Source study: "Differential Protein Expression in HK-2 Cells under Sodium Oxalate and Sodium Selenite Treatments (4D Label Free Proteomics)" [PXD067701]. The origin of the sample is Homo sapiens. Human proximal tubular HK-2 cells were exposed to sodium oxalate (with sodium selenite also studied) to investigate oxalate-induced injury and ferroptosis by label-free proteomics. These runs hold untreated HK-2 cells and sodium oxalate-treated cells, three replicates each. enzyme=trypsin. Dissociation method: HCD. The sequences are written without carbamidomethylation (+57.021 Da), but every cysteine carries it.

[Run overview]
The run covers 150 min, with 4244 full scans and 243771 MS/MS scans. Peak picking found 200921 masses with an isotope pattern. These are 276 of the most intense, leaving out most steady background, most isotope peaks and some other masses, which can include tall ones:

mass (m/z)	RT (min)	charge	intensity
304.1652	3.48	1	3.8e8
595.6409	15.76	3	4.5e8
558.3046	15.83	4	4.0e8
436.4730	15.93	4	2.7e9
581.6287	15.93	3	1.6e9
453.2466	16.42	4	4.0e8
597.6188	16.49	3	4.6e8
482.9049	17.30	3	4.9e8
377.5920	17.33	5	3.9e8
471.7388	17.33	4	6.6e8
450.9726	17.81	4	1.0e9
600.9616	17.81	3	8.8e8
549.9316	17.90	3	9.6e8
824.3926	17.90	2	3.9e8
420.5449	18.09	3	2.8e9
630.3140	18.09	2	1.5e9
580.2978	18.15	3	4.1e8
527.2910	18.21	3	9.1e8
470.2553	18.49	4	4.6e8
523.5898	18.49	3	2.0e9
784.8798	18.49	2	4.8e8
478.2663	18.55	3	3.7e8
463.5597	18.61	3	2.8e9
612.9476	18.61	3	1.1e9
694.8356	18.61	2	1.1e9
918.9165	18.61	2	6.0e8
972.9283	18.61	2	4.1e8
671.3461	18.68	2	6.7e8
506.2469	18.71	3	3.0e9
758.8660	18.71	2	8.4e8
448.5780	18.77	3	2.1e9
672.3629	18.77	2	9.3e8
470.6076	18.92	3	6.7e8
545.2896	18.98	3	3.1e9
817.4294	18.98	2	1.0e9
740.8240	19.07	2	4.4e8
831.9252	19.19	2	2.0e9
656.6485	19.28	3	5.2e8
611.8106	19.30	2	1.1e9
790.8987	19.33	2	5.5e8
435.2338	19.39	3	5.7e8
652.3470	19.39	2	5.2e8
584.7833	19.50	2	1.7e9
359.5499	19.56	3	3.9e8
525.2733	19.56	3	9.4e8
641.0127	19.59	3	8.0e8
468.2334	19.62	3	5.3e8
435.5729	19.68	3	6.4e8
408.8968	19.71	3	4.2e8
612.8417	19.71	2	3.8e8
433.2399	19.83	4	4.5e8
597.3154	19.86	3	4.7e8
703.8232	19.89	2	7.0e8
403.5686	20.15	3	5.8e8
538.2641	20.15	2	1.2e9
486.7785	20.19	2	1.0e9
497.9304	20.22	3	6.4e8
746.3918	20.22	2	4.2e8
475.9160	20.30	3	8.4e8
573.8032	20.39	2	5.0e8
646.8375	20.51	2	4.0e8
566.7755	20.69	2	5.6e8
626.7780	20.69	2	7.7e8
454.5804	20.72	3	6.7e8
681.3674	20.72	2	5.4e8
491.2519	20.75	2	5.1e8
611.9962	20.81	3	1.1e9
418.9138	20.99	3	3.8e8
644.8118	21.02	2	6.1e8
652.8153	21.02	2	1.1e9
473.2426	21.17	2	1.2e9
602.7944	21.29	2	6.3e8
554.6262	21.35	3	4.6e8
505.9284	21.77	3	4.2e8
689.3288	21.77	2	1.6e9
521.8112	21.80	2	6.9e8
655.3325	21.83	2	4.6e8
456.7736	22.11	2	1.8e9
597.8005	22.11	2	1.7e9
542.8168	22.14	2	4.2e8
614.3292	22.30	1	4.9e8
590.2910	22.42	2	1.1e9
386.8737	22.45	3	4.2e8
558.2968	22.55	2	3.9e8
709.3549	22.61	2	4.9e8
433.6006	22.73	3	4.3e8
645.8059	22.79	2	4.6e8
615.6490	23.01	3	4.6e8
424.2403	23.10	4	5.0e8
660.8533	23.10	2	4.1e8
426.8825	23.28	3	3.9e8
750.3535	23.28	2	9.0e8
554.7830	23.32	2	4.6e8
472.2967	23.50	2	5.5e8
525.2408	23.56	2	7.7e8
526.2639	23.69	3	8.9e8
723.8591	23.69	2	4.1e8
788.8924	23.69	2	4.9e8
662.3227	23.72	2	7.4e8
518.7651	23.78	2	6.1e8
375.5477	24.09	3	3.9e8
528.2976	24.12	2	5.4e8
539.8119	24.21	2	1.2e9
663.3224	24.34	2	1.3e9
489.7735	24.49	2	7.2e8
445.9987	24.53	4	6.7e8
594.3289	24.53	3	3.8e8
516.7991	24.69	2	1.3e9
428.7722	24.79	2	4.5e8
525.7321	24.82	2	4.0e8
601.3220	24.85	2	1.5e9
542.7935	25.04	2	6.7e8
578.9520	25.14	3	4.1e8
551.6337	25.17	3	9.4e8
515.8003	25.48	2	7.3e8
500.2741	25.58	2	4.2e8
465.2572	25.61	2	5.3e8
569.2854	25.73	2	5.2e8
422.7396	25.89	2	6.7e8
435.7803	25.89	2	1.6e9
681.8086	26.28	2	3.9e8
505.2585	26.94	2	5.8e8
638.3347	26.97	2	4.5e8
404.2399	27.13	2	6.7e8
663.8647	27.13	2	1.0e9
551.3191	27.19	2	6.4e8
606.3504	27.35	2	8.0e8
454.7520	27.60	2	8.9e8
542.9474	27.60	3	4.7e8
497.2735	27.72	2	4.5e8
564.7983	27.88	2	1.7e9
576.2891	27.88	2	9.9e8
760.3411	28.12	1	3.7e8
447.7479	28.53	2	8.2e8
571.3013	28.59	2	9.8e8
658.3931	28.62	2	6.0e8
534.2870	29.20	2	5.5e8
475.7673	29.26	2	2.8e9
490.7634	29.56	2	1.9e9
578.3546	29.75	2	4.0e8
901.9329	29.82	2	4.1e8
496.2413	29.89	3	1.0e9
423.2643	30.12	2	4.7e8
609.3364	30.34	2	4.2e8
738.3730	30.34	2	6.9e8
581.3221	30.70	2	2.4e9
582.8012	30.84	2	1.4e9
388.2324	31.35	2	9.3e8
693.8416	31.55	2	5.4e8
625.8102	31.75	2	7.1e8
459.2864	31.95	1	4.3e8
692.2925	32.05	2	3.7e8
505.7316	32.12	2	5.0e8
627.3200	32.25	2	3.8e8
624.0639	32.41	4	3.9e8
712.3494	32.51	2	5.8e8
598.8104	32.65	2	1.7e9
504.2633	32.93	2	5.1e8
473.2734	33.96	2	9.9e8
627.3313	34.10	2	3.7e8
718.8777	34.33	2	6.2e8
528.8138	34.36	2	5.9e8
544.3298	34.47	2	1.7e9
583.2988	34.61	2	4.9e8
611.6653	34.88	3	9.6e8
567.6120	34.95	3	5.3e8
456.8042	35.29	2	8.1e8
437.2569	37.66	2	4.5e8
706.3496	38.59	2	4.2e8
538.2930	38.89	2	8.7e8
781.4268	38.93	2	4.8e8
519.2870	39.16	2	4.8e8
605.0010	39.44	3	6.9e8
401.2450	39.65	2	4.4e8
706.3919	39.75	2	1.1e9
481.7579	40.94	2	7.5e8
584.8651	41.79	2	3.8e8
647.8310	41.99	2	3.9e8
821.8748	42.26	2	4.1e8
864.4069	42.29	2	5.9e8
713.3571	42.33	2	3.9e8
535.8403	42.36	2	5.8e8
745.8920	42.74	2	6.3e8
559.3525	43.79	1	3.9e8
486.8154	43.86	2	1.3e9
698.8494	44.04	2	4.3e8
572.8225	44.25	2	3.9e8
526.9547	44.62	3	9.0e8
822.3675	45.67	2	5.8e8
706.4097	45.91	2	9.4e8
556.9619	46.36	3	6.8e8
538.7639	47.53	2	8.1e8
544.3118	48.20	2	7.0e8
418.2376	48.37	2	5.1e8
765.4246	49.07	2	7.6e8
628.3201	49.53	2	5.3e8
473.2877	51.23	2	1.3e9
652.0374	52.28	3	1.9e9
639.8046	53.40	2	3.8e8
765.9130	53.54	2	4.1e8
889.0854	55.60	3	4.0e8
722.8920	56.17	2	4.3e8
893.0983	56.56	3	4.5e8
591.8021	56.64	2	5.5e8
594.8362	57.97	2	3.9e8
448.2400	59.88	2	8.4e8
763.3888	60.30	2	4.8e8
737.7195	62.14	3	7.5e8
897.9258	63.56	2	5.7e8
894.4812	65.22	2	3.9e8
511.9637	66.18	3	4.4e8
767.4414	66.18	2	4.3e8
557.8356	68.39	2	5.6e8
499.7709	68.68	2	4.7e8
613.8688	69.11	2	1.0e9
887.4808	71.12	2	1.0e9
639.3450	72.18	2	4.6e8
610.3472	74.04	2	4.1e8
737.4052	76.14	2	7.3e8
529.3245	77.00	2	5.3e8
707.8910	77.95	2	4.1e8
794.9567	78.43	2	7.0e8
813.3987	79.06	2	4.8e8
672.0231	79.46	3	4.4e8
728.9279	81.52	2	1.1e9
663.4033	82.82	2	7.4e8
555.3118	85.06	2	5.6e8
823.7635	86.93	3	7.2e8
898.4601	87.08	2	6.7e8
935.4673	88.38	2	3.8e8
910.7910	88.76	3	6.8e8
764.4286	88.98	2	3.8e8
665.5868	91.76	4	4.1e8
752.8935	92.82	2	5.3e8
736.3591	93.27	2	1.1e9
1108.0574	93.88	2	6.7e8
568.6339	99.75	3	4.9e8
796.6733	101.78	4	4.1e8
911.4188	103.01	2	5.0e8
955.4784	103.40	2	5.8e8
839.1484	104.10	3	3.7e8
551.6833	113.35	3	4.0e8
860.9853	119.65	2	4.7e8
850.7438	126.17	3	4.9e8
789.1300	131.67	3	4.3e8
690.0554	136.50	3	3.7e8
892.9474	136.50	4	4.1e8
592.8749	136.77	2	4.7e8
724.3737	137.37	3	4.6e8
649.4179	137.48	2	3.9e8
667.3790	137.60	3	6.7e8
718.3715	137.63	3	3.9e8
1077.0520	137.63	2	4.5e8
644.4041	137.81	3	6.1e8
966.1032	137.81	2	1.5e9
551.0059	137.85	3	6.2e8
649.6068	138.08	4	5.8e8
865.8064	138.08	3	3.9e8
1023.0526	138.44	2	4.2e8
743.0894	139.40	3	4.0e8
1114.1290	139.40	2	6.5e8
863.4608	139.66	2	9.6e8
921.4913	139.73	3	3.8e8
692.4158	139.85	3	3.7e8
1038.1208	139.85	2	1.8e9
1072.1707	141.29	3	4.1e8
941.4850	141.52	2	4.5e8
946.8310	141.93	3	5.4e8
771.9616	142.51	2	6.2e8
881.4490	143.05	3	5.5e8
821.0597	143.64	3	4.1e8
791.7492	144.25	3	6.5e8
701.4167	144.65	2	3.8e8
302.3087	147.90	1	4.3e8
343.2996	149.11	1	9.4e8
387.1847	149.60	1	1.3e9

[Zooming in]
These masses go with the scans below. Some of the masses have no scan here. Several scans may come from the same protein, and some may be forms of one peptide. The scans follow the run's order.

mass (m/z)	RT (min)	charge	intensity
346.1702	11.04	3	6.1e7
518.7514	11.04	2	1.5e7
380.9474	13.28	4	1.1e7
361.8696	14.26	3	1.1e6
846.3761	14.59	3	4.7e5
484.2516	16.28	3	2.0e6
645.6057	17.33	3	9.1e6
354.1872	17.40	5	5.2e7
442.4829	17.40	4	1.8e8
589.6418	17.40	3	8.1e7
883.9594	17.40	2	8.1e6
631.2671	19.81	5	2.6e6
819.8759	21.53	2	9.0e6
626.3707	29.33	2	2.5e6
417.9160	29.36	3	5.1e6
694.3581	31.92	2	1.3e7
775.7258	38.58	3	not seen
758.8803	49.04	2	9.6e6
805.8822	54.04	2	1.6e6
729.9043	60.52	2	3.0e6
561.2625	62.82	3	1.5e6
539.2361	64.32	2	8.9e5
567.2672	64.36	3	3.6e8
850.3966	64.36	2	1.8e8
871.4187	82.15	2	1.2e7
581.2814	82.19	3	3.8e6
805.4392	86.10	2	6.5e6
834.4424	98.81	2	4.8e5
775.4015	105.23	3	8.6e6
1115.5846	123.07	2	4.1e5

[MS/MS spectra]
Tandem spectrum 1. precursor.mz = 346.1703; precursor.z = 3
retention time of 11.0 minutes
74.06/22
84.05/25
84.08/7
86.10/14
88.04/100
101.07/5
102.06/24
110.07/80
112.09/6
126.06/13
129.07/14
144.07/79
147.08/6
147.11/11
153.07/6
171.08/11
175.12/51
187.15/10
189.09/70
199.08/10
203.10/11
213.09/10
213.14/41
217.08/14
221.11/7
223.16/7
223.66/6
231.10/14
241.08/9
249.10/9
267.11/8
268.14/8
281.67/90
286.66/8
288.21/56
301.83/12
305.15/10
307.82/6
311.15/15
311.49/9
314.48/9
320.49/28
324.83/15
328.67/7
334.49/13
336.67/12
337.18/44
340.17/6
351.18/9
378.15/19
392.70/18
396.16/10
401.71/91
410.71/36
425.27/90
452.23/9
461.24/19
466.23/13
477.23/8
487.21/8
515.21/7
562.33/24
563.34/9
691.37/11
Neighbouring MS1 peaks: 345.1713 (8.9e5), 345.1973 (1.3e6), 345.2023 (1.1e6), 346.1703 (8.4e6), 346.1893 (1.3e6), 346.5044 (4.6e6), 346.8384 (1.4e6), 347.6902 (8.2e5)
Possible identities: {"DTEEHHLR": "confident"}
Source protein: Heterogeneous nuclear ribonucleoprotein A1 (HNRNPA1, P09651) (or a close relative)
Fragment assignments: immonium T (74.06); immonium E-H2O (84.05); immonium L/I (86.10); a1 (88.04); immonium E (102.06); immonium H (110.07); immonium R-NH3 (112.09); y1 (175.12); a2 (189.09); b2-H2O (199.08); int. TE-CO (203.10); int. TE-H2O (213.09); y3 2+ (213.14); b2 (217.08); int. TE (231.10); int. EH-H2O (249.10); int. EH (267.11); y4 2+ (281.67); y2 (288.21); y5-H2O 2+ (337.18); parent-H2O 3+ (340.17); int. EEH-H2O (378.15); int. EEH (396.16); y6-H2O 2+ (401.71); y6 2+ (410.71); y3 (425.27); y7-H2O 2+ (452.23); y7 2+ (461.24); y4 (562.33); y5 (691.37)

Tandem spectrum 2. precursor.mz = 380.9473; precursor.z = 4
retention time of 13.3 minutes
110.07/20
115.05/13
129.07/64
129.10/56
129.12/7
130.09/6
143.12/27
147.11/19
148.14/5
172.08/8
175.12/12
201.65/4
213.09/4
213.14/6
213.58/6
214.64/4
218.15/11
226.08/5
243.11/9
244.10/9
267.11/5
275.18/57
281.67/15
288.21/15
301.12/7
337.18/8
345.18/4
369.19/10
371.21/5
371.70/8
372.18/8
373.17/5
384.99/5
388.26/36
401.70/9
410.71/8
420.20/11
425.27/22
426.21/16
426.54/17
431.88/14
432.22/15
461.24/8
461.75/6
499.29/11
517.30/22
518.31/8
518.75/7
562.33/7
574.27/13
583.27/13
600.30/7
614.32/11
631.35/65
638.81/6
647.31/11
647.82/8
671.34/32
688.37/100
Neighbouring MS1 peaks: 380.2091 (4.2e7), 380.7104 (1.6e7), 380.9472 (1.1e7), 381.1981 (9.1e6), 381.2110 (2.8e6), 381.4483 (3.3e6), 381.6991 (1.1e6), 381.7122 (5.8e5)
Against scan 1, the neutral mass is about 484.27 Da heavier. Recurring here: that scan's y1, y2, y3, y3 2+, y4, y4 2+, y6 2+ and y7 2+.
Possible identities: {"GGIKEDTEEHHLR": "confident"}
Source protein: Heterogeneous nuclear ribonucleoprotein A1 (HNRNPA1, P09651) (or a close relative)
Fragment assignments: immonium H (110.07); b2 (115.05); y1 (175.12); y3 2+ (213.14); y4 2+ (281.67); y2 (288.21); y5-H2O 2+ (337.18); y6-H2O 2+ (401.70); y6 2+ (410.71); y3 (425.27); y10 3+ (431.88); y10 3+ isotope (432.22); y7 2+ (461.24); y8 2+ (518.75); y4 (562.33); y9-H2O 2+ (574.27); y9 2+ (583.27); b6 (600.30); y10-NH3 2+ (638.81)

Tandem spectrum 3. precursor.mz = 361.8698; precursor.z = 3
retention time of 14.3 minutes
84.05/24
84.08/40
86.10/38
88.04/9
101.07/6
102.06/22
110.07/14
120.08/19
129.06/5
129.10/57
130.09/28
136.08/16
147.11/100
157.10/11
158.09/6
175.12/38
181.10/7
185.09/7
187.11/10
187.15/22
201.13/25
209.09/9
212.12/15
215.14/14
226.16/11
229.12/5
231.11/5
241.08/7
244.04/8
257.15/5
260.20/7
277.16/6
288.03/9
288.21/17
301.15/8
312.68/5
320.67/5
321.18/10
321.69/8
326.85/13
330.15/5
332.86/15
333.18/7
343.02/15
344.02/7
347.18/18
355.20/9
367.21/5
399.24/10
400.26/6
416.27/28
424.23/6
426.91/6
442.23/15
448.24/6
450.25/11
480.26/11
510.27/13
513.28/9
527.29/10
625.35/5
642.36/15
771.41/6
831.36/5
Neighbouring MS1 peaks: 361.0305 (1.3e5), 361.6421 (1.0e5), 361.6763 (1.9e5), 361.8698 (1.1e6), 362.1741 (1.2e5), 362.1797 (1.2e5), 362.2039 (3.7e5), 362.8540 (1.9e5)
Possible identities: {"SPKEPEQLR": "confident"}
Source protein: Heterogeneous nuclear ribonucleoprotein A1 (HNRNPA1, P09651) (or a close relative)
Fragment assignments: immonium E-H2O (84.05); immonium K-NH3 (84.08); immonium L/I (86.10); immonium Q (101.07); immonium E (102.06); b3 2+ (157.10); y1-NH3 (158.09); y1 (175.12); y2 (288.21); y5-H2O 2+ (312.68); y5 2+ (321.69); y8 3+ (332.86); int. PKE (355.20); y3-NH3 (399.24); y3 (416.27); b4-H2O (424.23); b4 (442.23); y7 2+ (450.25); y4-H2O (527.29); y5-NH3 (625.35); y5 (642.36); y6 (771.41)

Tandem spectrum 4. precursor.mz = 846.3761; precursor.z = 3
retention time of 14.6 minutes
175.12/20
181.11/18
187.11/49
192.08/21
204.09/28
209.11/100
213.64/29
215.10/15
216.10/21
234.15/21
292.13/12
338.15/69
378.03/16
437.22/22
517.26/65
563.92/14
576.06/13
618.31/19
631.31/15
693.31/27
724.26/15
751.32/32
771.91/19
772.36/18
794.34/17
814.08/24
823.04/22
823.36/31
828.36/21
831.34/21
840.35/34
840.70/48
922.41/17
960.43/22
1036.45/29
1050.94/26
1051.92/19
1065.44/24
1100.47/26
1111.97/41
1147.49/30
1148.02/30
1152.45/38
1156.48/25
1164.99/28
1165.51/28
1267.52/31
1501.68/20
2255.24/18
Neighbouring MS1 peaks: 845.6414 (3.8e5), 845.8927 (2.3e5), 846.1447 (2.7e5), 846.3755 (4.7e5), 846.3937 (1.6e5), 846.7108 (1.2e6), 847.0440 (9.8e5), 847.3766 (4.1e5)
Possible identities: {"AHEVGHNFGSPHDSGTECTPGESK": "fairly confident"}
Source protein: Disintegrin and metalloproteinase domain-containing protein 10 (ADAM10, O14672)
Fragment assignments: a2 (181.11); b2 (209.11); y2 (234.15); b3 (338.15); b4 (437.22); y5 (517.26); y6 (618.31); b6 (631.31); b13 2+ (693.31); y14 2+ (751.32); parent-H2O 3+ (840.35); b10 (1036.45); y20 2+ (1050.94); y10 (1065.44); y21 2+ (1100.47); y22-NH3 2+ (1156.48); y22 2+ (1164.99); y12 (1267.52)

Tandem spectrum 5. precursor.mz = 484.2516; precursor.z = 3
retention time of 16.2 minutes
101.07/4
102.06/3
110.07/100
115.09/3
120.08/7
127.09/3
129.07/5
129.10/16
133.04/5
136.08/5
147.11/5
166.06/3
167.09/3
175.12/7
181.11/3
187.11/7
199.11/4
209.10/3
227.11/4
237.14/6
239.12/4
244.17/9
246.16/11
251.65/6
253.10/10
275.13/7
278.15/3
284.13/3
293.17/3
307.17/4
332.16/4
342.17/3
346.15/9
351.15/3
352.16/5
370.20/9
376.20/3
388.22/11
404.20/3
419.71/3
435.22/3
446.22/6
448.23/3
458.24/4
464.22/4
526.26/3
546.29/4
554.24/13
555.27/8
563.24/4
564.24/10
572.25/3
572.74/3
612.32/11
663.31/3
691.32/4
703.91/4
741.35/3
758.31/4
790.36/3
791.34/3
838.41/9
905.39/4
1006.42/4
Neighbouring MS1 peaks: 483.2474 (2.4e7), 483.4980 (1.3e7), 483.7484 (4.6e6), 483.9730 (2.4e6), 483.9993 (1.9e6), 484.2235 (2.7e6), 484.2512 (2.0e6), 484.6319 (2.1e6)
Possible identities: {"HHLPQPEGPPDAR": "confident"}
Source protein: Protein Shroom2 (SHROOM2, Q13796)
Fragment assignments: immonium Q (101.07); immonium E (102.06); immonium H (110.07); y1 (175.12); int. PE-CO (199.11); int. PE (227.11); y2 (246.16); b2 (275.13); y5 2+ (278.15); int. PEG (284.13); b5 2+ (307.17); b3-H2O (370.20); b3 (388.22); y8 2+ (419.71); y4 (458.24); y6 (612.32); y7 (741.35); y8 (838.41)
Probable second peptide in the scan: HDVMAHVHTFGHCCPK (4+, m/z 483.97): y1 (147.11); y2 (244.17); b2 (253.10); b3 (352.16); y3 (404.20); b5 (554.24); y4 (564.24); y6 (758.31); y7 (905.39)

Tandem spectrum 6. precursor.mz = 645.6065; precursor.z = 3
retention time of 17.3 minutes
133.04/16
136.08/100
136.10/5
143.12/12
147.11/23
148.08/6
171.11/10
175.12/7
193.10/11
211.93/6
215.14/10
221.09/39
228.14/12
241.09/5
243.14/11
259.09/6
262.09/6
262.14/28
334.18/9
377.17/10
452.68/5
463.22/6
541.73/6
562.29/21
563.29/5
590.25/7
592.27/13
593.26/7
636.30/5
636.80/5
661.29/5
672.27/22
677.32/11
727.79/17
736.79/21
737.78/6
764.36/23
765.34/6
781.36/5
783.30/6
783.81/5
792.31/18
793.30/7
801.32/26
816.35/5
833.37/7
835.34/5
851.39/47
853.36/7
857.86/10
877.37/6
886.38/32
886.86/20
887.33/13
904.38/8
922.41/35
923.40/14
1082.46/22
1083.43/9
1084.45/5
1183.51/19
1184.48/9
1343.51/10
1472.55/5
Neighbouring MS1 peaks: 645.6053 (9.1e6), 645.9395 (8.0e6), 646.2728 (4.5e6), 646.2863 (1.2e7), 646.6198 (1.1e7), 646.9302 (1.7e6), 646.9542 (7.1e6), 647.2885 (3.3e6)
Possible identities: {"YGLEECTCASSDGKDDK": "confident"}
Source protein: Disintegrin and metalloproteinase domain-containing protein 10 (ADAM10, O14672)
Fragment assignments: immonium C(cam) (133.04); immonium Y (136.08); int. GL-CO (143.12); y1 (147.11); int. GL (171.11); a2 (193.10); int. LE-CO (215.14); b2 (221.09); int. EE-H2O (241.09); int. LE (243.14); int. EE (259.09); int. CT (262.09); y2 (262.14); b3 (334.18); y3 (377.17); b4 (463.22); y10 2+ (541.73); y5 (562.29); b5 (592.27); y12 2+ (672.27); y6 (677.32); y13-H2O 2+ (727.79); y13 2+ (736.79); y7 (764.36); y14-H2O 2+ (792.31); y14 2+ (801.32); y8-H2O (833.37); b7-H2O (835.34); y8 (851.39); b7 (853.36); y15 2+ (857.86); y16-H2O 2+ (877.37); y16 2+ (886.38); y9 (922.41); y10 (1082.46); y11 (1183.51); y12 (1343.51)

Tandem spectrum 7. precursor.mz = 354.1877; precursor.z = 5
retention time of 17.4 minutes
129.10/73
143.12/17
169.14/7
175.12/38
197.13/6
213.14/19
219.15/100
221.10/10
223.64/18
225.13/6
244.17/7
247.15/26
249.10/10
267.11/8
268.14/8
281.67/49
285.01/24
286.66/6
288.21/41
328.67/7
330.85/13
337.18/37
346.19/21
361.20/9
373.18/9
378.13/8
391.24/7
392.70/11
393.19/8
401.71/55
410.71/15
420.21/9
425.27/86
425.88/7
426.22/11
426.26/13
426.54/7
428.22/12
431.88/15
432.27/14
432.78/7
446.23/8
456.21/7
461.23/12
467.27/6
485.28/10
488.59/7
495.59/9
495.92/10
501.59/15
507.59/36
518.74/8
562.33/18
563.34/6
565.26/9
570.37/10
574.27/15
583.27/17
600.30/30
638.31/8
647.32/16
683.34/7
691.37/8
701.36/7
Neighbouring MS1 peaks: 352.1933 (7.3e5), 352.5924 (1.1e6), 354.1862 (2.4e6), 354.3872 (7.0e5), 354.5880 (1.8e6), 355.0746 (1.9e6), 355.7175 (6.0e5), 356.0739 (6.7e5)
Relative to scan 2, this peptide measures about 246.14 Da heavier. The peaks in common include scan 2's y3, y3 2+, y4, y4 2+, y6 2+, y7 2+, y9 2+ and y10 3+. Moved by the same mass: scan 2's b2 to 361.20 (b4 here).
Possible identities: {"FVGGIKEDTEEHHLR": "confident"}
Source protein: Heterogeneous nuclear ribonucleoprotein A1 (HNRNPA1, P09651) (or a close relative)
Fragment assignments: y1 (175.12); y3 2+ (213.14); a2 (219.15); b2 (247.15); int. EH-H2O (249.10); int. EH (267.11); y4 2+ (281.67); y2 (288.21); y5-H2O 2+ (337.18); y5 2+ (346.19); b4 (361.20); int. KED (373.18); y6-H2O 2+ (401.71); y6 2+ (410.71); y3 (425.27); y10 3+ (431.88); y7 2+ (461.23); y13 3+ (507.59); y4 (562.33); y9-H2O 2+ (574.27); y9 2+ (583.27); y10-H2O 2+ (638.31); y10 2+ (647.32); y5 (691.37)

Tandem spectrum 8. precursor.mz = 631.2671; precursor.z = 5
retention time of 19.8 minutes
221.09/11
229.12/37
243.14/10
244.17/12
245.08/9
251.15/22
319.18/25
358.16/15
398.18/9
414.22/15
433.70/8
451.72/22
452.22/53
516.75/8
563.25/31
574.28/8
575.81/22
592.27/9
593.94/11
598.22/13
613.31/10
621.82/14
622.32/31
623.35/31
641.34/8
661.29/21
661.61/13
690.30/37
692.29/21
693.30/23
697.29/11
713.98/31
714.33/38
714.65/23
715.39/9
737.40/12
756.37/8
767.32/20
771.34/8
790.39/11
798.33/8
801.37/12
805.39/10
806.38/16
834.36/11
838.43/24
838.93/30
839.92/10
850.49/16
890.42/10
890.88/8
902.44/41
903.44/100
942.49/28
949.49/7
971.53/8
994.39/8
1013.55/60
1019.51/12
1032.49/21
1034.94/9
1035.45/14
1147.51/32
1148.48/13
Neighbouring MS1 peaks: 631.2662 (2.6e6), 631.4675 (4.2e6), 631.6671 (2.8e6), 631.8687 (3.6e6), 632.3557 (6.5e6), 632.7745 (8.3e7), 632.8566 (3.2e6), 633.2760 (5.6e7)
Possible identities: {"YGLEECTCASSDGKDDKELCHVCCMK": "fairly confident"}
Source protein: Disintegrin and metalloproteinase domain-containing protein 10 (ADAM10, O14672)
Fragment assignments: b2 (221.09); b5 (592.27); y14 3+ (593.94); y4 (598.22); y16 3+ (661.29); y17 3+ (690.30); y5 (697.29); y18 3+ (713.98); y19 3+ (767.32); y6 (834.36); y7 (994.39); y17 2+ (1034.94); y17 2+ isotope (1035.45)

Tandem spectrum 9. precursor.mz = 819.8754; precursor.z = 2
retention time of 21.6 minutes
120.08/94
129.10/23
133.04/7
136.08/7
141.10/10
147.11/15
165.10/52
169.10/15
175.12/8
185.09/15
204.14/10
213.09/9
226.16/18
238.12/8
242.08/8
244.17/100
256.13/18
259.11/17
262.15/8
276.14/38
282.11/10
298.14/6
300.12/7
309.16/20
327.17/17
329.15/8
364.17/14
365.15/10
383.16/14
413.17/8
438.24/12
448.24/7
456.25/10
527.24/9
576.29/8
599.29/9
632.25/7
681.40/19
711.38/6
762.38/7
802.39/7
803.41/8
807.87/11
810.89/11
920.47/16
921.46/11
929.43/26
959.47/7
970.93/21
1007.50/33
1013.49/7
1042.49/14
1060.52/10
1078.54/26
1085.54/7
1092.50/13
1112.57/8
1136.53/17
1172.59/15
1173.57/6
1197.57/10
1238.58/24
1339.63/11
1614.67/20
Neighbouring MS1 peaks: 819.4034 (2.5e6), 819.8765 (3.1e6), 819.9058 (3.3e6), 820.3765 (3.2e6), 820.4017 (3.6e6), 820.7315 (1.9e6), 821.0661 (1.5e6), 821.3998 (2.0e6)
Possible identities: {"DPSTCASTGSVQWSR": "confident"}
Source protein: Disintegrin and metalloproteinase domain-containing protein 10 (ADAM10, O14672)
Fragment assignments: immonium C(cam) (133.04); y1 (175.12); a2 (185.09); b2 (213.09); y2 (262.15); b3-H2O (282.11); b3 (300.12); b4-H2O (383.16); y3 (448.24); y4 (576.29); b6 (632.25); y6 (762.38); y7-NH3 (802.39); y8 (920.47); y9 (1007.50); y10-H2O (1060.52); y10 (1078.54); y11 (1238.58); y12 (1339.63)

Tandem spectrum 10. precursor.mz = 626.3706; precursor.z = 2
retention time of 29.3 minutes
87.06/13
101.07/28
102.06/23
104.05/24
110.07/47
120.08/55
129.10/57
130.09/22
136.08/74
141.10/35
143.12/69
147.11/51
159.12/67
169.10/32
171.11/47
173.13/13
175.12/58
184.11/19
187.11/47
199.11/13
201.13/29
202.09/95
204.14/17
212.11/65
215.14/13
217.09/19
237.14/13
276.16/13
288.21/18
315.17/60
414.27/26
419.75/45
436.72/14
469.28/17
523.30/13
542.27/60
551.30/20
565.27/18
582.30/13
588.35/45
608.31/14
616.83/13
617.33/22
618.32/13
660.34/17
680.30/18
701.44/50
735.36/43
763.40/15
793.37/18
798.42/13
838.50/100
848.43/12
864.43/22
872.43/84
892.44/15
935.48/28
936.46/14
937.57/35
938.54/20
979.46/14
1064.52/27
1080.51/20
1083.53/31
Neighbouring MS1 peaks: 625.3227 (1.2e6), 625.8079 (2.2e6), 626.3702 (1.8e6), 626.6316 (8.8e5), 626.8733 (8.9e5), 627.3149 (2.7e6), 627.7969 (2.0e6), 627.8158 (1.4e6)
Possible identities: {"SINVHGDLLRK": "confident"}
Source protein: Exophilin-5 (EXPH5, Q8NEV8)
Fragment assignments: immonium N (87.06); immonium H (110.07); y1-H2O (129.10); y1-NH3 (130.09); y1 (147.11); a2 (173.13); b2 (201.13); b5 2+ (276.16); b3 (315.17); y7 2+ (419.75); y8 2+ (469.28); b5 (551.30); y6 (701.44); y7 (838.50); y8 (937.57)

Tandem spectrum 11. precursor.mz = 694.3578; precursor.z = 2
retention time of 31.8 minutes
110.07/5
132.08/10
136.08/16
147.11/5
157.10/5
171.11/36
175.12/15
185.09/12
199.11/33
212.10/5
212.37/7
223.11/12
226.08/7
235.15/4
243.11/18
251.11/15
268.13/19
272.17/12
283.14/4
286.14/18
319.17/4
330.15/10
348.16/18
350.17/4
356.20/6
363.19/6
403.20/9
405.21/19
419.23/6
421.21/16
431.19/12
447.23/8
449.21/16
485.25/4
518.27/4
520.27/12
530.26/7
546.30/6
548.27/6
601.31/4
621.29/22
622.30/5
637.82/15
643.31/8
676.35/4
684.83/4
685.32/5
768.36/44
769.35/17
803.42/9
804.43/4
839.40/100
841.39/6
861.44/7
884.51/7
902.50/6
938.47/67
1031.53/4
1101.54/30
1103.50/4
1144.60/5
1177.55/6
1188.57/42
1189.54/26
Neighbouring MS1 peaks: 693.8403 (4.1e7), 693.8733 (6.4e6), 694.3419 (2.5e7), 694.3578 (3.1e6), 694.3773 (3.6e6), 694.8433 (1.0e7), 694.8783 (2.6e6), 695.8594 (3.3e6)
Possible identities: {"LPNAMNAAEITDK": "leaning"}
Source protein: ADP-ribosylation factor 1 (ARF1, P84077) (or a close relative), if the peptide is right
Fragment assignments: y1 (147.11); y3 (363.19); y12 2+ (637.82); y6 (676.35); y8 (861.44); y11 (1177.55)

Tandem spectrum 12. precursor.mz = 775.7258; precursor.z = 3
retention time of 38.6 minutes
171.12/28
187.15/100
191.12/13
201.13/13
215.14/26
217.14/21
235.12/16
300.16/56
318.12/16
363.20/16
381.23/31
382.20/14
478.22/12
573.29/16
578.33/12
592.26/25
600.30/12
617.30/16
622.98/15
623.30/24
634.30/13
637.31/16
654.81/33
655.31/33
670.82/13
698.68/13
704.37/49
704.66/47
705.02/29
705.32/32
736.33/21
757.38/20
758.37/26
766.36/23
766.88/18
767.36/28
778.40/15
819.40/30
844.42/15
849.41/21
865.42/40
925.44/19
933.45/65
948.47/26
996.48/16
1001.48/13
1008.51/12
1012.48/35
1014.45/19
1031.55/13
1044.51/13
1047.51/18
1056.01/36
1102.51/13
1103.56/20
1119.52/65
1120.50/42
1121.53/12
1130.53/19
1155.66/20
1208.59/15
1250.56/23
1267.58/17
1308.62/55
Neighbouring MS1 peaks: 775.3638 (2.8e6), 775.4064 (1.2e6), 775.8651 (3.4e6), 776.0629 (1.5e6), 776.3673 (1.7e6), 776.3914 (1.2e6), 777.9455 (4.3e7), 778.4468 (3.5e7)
Possible identities: {"TLPFHSVIYHEDDINYPHK": "fairly confident"}
Source protein: Disintegrin and metalloproteinase domain-containing protein 10 (ADAM10, O14672)
Fragment assignments: a2 (187.15); y3 2+ (191.12); b2 (215.14); y3 (381.23); y10 2+ (634.30); y14 2+ (865.42); y15-NH3 2+ (925.44); y8 (1001.48); b17-H2O 2+ (1012.48); y17-NH3 2+ (1047.51); y17 2+ (1056.01); y18-H2O 2+ (1103.56); y9 (1130.53); y10-NH3 (1250.56); y10 (1267.58)

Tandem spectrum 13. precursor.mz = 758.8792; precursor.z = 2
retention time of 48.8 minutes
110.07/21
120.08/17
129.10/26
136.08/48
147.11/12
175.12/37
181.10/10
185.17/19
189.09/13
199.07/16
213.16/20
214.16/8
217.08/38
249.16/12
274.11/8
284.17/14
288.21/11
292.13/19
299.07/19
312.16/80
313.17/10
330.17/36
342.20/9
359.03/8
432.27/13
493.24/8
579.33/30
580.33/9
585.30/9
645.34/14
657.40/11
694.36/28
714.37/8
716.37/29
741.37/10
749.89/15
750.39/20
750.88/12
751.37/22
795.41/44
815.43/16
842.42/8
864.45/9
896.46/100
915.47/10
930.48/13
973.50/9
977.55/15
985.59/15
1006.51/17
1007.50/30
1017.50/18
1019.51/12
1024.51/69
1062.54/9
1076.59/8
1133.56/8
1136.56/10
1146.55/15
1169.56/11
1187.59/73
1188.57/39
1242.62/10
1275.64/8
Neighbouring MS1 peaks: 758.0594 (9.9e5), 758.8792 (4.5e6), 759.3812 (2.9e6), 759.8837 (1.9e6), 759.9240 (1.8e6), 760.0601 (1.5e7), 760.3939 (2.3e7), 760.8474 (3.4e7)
Possible identities: {"DTIYQTTDFSGIR": "confident"}
Source protein: Disintegrin and metalloproteinase domain-containing protein 10 (ADAM10, O14672)
Fragment assignments: immonium F (120.08); immonium Y (136.08); y1 (175.12); a2 (189.09); b2-H2O (199.07); b2 (217.08); y2 (288.21); int. YQ (292.13); b3-H2O (312.16); b3 (330.17); y4 (432.27); b4 (493.24); y5 (579.33); y10-H2O 2+ (585.30); y6 (694.36); y7 (795.41); y8 (896.46); y9-H2O (1006.51); y9-NH3 (1007.50); y9 (1024.51); y10-H2O (1169.56); y10 (1187.59)

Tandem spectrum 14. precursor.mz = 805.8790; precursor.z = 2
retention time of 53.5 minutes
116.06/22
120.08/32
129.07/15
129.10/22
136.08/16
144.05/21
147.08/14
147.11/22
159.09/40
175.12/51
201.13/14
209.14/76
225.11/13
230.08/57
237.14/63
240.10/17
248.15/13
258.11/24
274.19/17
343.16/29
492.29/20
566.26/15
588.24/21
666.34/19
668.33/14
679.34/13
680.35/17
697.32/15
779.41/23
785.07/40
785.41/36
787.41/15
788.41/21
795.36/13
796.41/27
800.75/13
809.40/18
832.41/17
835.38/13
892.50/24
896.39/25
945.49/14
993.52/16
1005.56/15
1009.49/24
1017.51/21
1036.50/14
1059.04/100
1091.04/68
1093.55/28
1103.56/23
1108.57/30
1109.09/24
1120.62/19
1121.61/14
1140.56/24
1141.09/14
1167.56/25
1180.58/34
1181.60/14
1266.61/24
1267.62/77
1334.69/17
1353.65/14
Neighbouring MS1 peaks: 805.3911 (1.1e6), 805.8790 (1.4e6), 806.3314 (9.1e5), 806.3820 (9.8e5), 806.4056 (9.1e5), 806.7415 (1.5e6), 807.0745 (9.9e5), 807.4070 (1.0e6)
Possible identities: {"EQWGTLTDCVVM[Oxidation]R": "tentative"}
Source protein: Heterogeneous nuclear ribonucleoprotein A1 (HNRNPA1, P09651) (or a close relative), if the peptide is right
Fragment assignments: immonium W (159.09); y1 (175.12); b2-H2O (240.10); b2 (258.11); y6 (795.36); y7-CH4SO (832.41); y8-CH4SO (945.49); y8 (1009.49); y10-CH4SO (1103.56); y10 (1167.56); y11 (1353.65)

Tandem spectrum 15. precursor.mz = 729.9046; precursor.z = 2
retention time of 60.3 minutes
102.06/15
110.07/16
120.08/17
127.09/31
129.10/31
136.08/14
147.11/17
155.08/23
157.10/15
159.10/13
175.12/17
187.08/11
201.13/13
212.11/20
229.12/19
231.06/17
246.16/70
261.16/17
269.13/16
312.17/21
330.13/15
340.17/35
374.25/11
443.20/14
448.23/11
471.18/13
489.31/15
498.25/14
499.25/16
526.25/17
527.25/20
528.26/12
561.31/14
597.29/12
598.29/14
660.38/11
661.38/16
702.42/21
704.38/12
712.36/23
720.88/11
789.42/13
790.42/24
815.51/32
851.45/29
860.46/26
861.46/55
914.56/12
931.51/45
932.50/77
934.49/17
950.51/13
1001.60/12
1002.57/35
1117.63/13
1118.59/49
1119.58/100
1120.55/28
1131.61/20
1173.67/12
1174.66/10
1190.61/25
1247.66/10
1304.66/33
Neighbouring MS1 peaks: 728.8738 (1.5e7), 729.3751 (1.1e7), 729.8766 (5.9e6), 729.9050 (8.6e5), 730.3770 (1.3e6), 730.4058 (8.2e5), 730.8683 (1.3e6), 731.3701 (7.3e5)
Possible identities: {"VGEGDSVITQVLNK": "fairly confident"}
Source protein: PC4 and SFRS1-interacting protein (PSIP1, O75475)
Fragment assignments: immonium E (102.06); a2 (129.10); y1 (147.11); b2 (157.10); y2 (261.16); y3 (374.25); y6 (702.42); parent-H2O 2+ (720.88); y7 (815.51); y8 (914.56); y9 (1001.60); y11 (1173.67)

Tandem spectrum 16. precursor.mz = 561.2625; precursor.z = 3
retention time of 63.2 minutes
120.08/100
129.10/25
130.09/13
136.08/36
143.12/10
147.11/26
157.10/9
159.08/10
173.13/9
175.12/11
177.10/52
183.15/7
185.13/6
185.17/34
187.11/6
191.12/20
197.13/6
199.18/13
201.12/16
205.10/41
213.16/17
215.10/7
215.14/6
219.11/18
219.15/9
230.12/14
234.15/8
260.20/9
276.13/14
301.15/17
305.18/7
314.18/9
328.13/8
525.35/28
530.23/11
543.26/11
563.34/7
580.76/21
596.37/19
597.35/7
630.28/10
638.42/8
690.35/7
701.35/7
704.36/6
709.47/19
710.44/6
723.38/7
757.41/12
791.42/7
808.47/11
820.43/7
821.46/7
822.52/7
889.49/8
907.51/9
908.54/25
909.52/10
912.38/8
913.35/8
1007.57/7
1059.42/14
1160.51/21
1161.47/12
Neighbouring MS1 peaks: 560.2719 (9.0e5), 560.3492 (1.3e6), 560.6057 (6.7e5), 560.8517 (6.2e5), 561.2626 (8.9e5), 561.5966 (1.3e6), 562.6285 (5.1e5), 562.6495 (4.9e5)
Possible identities: {"GFAFVTFD[Dehydrated]DHDSVDK": "doubtful", "GFAFVTFDD[Dehydrated]HDSVDK": "doubtful", "GFAFVTFDDHD[Dehydrated]SVDK": "doubtful", "GFAFVTFDDHDSVD[Dehydrated]K": "doubtful"}
Source protein: Heterogeneous nuclear ribonucleoprotein A1 (HNRNPA1, P09651) (or a close relative), if the peptide is right
Fragment assignments, taking the likeliest candidate: immonium F (120.08); y1-H2O (129.10); y1-NH3 (130.09); y1 (147.11); a2 (177.10); b2 (205.10); b3 (276.13); y9 2+ (530.23); y10 2+ (580.76); y11 2+ (630.28); y8 (912.38); y10 (1160.51)

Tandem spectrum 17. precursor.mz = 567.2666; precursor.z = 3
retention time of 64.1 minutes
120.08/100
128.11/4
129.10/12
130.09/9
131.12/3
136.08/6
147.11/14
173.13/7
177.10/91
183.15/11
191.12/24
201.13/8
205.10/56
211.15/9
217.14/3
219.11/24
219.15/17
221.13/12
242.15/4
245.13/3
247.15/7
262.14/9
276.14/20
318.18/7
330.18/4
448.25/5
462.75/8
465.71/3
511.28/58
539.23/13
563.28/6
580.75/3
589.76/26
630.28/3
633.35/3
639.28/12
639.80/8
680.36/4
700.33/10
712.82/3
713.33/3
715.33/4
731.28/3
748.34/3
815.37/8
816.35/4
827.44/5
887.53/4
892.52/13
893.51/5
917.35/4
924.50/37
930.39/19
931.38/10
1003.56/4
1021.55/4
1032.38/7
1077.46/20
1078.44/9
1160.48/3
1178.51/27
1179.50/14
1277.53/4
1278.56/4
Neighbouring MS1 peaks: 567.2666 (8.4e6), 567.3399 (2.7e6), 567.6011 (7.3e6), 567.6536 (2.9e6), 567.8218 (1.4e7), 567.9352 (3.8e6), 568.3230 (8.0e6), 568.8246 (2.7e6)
Possible identities: {"GFAFVTFDDHDSVDK": "confident"}
Source protein: Heterogeneous nuclear ribonucleoprotein A1 (HNRNPA1, P09651) (or a close relative)
Fragment assignments: immonium F (120.08); y1-H2O (129.10); y1-NH3 (130.09); y1 (147.11); int. VT-CO (173.13); a2 (177.10); int. FA-CO (191.12); int. VT (201.13); b2 (205.10); int. FA (219.11); int. FV-CO (219.15); int. FV (247.15); y2 (262.14); b3 (276.14); int. AFV (318.18); y4 (448.25); y8 2+ (465.71); y9 2+ (539.23); y5 (563.28); y10-H2O 2+ (580.75); y10 2+ (589.76); y6 (700.33); y12 2+ (712.82); y12 2+ isotope (713.33); y13 2+ (748.34); y7 (815.37); y8 (930.39); y9 (1077.46); y10 (1178.51)

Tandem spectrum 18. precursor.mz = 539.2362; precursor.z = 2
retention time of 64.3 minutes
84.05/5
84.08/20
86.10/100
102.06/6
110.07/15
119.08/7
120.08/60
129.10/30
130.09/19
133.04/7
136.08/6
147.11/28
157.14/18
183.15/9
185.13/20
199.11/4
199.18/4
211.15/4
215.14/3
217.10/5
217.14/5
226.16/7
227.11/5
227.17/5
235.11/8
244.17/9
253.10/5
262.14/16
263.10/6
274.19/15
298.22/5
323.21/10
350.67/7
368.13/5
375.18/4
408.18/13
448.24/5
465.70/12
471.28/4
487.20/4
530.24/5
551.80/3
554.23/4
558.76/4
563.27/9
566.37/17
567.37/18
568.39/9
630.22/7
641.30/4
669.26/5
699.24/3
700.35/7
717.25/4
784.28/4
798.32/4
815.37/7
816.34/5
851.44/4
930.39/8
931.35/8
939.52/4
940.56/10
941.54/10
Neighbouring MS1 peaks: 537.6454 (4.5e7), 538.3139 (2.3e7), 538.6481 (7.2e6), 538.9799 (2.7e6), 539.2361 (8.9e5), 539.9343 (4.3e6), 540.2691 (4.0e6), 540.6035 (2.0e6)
Relative to scan 17, this peptide measures about 622.32 Da lighter. Shared peaks include scan 17's y1, y2, y4, y5, y7, y8 and y8 2+.
Possible identities: {"FDDHDSVDK": "confident"}
Source protein: Heterogeneous nuclear ribonucleoprotein A1 (HNRNPA1, P09651) (or a close relative)
Fragment assignments: immonium K-NH3 (84.08); immonium H (110.07); immonium F (120.08); y1-H2O (129.10); y1-NH3 (130.09); y1 (147.11); a2 (235.11); y2 (262.14); b2 (263.10); y6 2+ (350.67); y7 2+ (408.18); y4 (448.24); y8 2+ (465.70); y5 (563.27); b5 (630.22); b6-H2O (699.24); b6 (717.25); y7-NH3 (798.32); y7 (815.37); y8 (930.39); b8 (931.35)

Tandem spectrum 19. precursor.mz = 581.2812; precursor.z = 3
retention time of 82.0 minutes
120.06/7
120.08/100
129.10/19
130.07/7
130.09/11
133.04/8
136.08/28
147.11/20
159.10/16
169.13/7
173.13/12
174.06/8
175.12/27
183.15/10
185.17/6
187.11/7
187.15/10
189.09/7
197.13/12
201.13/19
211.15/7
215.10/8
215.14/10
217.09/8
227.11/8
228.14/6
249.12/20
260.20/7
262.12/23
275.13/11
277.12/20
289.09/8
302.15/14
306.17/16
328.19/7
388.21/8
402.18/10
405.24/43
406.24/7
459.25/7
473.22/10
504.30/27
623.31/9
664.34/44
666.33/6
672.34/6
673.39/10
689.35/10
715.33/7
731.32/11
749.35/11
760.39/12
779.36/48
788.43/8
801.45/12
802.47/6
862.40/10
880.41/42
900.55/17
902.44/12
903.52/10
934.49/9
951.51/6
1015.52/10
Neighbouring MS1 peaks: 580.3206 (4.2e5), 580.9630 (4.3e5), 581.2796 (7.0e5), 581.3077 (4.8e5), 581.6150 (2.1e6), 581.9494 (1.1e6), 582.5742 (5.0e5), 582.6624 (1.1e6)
Possible identities: {"FEQWGTLTDCVVMR": "fairly confident"}
Source protein: Heterogeneous nuclear ribonucleoprotein A1 (HNRNPA1, P09651) (or a close relative)
Fragment assignments: immonium F (120.08); immonium C(cam) (133.04); immonium W (159.10); y1 (175.12); a2 (249.12); b2 (277.12); y2 (306.17); y3-NH3 (388.21); int. QWGT (473.22); y4 (504.30); y5 (664.34); b6-H2O (731.32); y6 (779.36); b7 (862.40); y7 (880.41)

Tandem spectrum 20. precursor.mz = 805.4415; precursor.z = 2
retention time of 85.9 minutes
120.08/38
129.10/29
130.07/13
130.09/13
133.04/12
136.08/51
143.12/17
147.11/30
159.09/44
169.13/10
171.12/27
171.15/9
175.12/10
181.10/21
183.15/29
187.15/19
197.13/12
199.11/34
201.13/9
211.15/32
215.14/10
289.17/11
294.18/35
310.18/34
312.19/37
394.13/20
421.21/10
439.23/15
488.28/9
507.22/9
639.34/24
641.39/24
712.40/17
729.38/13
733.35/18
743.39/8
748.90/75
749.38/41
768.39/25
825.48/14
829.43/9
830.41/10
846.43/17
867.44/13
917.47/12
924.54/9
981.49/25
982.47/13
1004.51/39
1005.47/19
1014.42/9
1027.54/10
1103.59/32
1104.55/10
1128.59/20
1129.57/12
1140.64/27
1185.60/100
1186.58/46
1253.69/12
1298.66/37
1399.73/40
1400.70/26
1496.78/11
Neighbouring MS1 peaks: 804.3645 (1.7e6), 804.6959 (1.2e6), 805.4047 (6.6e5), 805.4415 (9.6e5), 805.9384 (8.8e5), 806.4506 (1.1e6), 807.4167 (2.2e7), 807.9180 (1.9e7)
Possible identities: {"IPTIGFNVETVEYK": "confident"}
Source protein: ADP-ribosylation factor 1 (ARF1, P84077) (or a close relative)
Fragment assignments: immonium F (120.08); y1-H2O (129.10); y1-NH3 (130.09); immonium Y (136.08); int. IG-CO (143.12); y1 (147.11); int. IG (171.12); int. PT-H2O (181.10); a2 (183.15); int. TI-CO (187.15); int. TI-H2O (197.13); int. PT (199.11); int. TV (201.13); b2 (211.15); int. TI (215.14); b3-H2O (294.18); y2 (310.18); b3 (312.19); y3-H2O (421.21); y3 (439.23); y5 (639.34); y13 2+ (748.90); y6 (768.39); y7 (867.44); y8 (981.49); y10 (1185.60); y11 (1298.66); y12 (1399.73); y13 (1496.78)

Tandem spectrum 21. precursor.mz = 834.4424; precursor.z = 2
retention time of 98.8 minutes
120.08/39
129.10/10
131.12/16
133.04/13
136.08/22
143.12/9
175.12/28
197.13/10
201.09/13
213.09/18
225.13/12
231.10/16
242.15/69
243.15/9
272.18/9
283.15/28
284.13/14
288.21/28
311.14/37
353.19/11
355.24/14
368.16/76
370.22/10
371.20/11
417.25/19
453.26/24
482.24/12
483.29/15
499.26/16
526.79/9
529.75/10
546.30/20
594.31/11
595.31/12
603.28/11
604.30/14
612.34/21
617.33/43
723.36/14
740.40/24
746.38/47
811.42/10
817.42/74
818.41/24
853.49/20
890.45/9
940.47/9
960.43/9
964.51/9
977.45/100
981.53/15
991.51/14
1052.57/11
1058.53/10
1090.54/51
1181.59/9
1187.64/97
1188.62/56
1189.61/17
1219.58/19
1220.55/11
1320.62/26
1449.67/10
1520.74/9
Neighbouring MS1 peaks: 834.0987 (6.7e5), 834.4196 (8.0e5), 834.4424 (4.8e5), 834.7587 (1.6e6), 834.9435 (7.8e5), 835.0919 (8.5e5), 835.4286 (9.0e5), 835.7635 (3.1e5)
Possible identities: {"FYGIPVTGVLDEETK": "fairly confident"}
Source protein: Matrix metalloproteinase-15 (MMP15, P51511)
Fragment assignments: immonium F (120.08); y1-H2O (129.10); immonium Y (136.08); a2 (283.15); b2 (311.14); b3 (368.16); y11 2+ (594.31); b8-H2O (817.42); y8 (890.45); y9 (991.51); y11 (1187.64)

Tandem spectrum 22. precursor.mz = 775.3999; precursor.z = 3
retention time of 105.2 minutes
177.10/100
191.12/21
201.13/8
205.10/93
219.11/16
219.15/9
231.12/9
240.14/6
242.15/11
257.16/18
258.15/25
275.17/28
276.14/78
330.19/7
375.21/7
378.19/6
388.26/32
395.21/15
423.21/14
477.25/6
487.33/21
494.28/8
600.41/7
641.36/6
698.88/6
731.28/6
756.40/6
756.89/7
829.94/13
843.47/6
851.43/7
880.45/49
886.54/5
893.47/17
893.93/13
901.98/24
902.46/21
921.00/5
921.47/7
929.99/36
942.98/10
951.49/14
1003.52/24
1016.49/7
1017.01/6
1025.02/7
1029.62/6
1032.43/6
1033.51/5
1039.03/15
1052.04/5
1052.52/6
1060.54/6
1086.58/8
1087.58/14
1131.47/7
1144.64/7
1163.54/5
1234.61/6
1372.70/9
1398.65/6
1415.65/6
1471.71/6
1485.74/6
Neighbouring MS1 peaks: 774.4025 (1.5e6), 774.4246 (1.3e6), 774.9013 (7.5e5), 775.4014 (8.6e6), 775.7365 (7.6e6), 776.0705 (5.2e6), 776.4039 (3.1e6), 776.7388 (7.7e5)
Possible identities: none found

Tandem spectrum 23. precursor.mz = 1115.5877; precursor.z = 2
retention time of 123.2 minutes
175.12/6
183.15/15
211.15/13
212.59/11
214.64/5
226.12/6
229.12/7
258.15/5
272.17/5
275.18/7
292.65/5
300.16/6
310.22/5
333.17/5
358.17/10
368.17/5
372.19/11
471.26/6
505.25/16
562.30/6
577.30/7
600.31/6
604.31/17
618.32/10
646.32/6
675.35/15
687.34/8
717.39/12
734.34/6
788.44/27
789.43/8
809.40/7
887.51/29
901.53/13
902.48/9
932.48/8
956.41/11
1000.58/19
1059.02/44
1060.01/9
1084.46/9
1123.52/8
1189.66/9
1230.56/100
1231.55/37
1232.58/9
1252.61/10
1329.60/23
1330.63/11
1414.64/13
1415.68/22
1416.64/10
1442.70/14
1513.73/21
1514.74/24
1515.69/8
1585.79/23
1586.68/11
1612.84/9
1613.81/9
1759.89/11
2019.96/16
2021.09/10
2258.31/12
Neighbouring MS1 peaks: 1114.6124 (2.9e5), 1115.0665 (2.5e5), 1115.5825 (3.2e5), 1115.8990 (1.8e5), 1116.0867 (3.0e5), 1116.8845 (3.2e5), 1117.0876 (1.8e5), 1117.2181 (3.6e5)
Possible identities: none found

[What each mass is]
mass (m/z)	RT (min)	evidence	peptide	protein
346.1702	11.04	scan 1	DTEEHHLR	HNRNPA1 (or a close relative)
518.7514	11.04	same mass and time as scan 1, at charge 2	DTEEHHLR	HNRNPA1 (or a close relative)
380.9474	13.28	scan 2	GGIKEDTEEHHLR	HNRNPA1 (or a close relative)
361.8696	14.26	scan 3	SPKEPEQLR	HNRNPA1 (or a close relative)
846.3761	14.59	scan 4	AHEVGHNFGSPHDSGTECTPGESK	ADAM10
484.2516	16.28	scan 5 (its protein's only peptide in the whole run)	HHLPQPEGPPDAR	SHROOM2 (rests on one peptide)
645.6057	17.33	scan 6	YGLEECTCASSDGKDDK	ADAM10
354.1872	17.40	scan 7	FVGGIKEDTEEHHLR	HNRNPA1 (or a close relative)
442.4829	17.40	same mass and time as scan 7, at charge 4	FVGGIKEDTEEHHLR	HNRNPA1 (or a close relative)
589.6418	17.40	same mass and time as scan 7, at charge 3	FVGGIKEDTEEHHLR	HNRNPA1 (or a close relative)
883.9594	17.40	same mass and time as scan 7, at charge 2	FVGGIKEDTEEHHLR	HNRNPA1 (or a close relative)
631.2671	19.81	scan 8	YGLEECTCASSDGKDDKELCHVCCMK	ADAM10
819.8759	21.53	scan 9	DPSTCASTGSVQWSR	ADAM10
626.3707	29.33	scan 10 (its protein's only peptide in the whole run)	SINVHGDLLRK	EXPH5 (rests on one peptide)
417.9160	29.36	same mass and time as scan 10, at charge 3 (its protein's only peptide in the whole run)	SINVHGDLLRK	EXPH5 (rests on one peptide)
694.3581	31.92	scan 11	LPNAMNAAEITDK (uncertain)	ARF1 (or a close relative), if the peptide is right
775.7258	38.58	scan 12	TLPFHSVIYHEDDINYPHK	ADAM10
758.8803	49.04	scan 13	DTIYQTTDFSGIR	ADAM10
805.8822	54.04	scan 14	EQWGTLTDCVVM[Oxidation]R (uncertain)	HNRNPA1 (or a close relative), if the peptide is right
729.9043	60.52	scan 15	VGEGDSVITQVLNK	PSIP1
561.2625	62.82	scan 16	GFAFVTFD[Dehydrated]DHDSVDK (only a guess)	HNRNPA1 (or a close relative), if the peptide is right
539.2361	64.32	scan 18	FDDHDSVDK	HNRNPA1 (or a close relative)
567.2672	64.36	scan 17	GFAFVTFDDHDSVDK	HNRNPA1 (or a close relative)
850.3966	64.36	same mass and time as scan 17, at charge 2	GFAFVTFDDHDSVDK	HNRNPA1 (or a close relative)
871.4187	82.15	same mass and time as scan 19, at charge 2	FEQWGTLTDCVVMR	HNRNPA1 (or a close relative)
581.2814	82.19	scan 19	FEQWGTLTDCVVMR	HNRNPA1 (or a close relative)
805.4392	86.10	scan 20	IPTIGFNVETVEYK	ARF1 (or a close relative)
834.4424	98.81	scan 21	FYGIPVTGVLDEETK	MMP15
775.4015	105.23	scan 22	unknown	-
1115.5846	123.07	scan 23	unknown	-

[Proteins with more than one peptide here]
- Scans 1, 2, 3, 7, 17, 18 and 19: 7 peptides of Heterogeneous nuclear ribonucleoprotein A1 (HNRNPA1, P09651). These scans cover residues 6-14, 34-47, 108-122 and 147-161 of its 372 residues. Each could also come from a close relative. Scans 14 and 16 may belong here too.
- Scans 4, 6, 8, 9, 12 and 13: 6 peptides of Disintegrin and metalloproteinase domain-containing protein 10 (ADAM10, O14672). These scans cover residues 148-166, 254-266, 382-405, 575-600 and 603-617 of its 748 residues.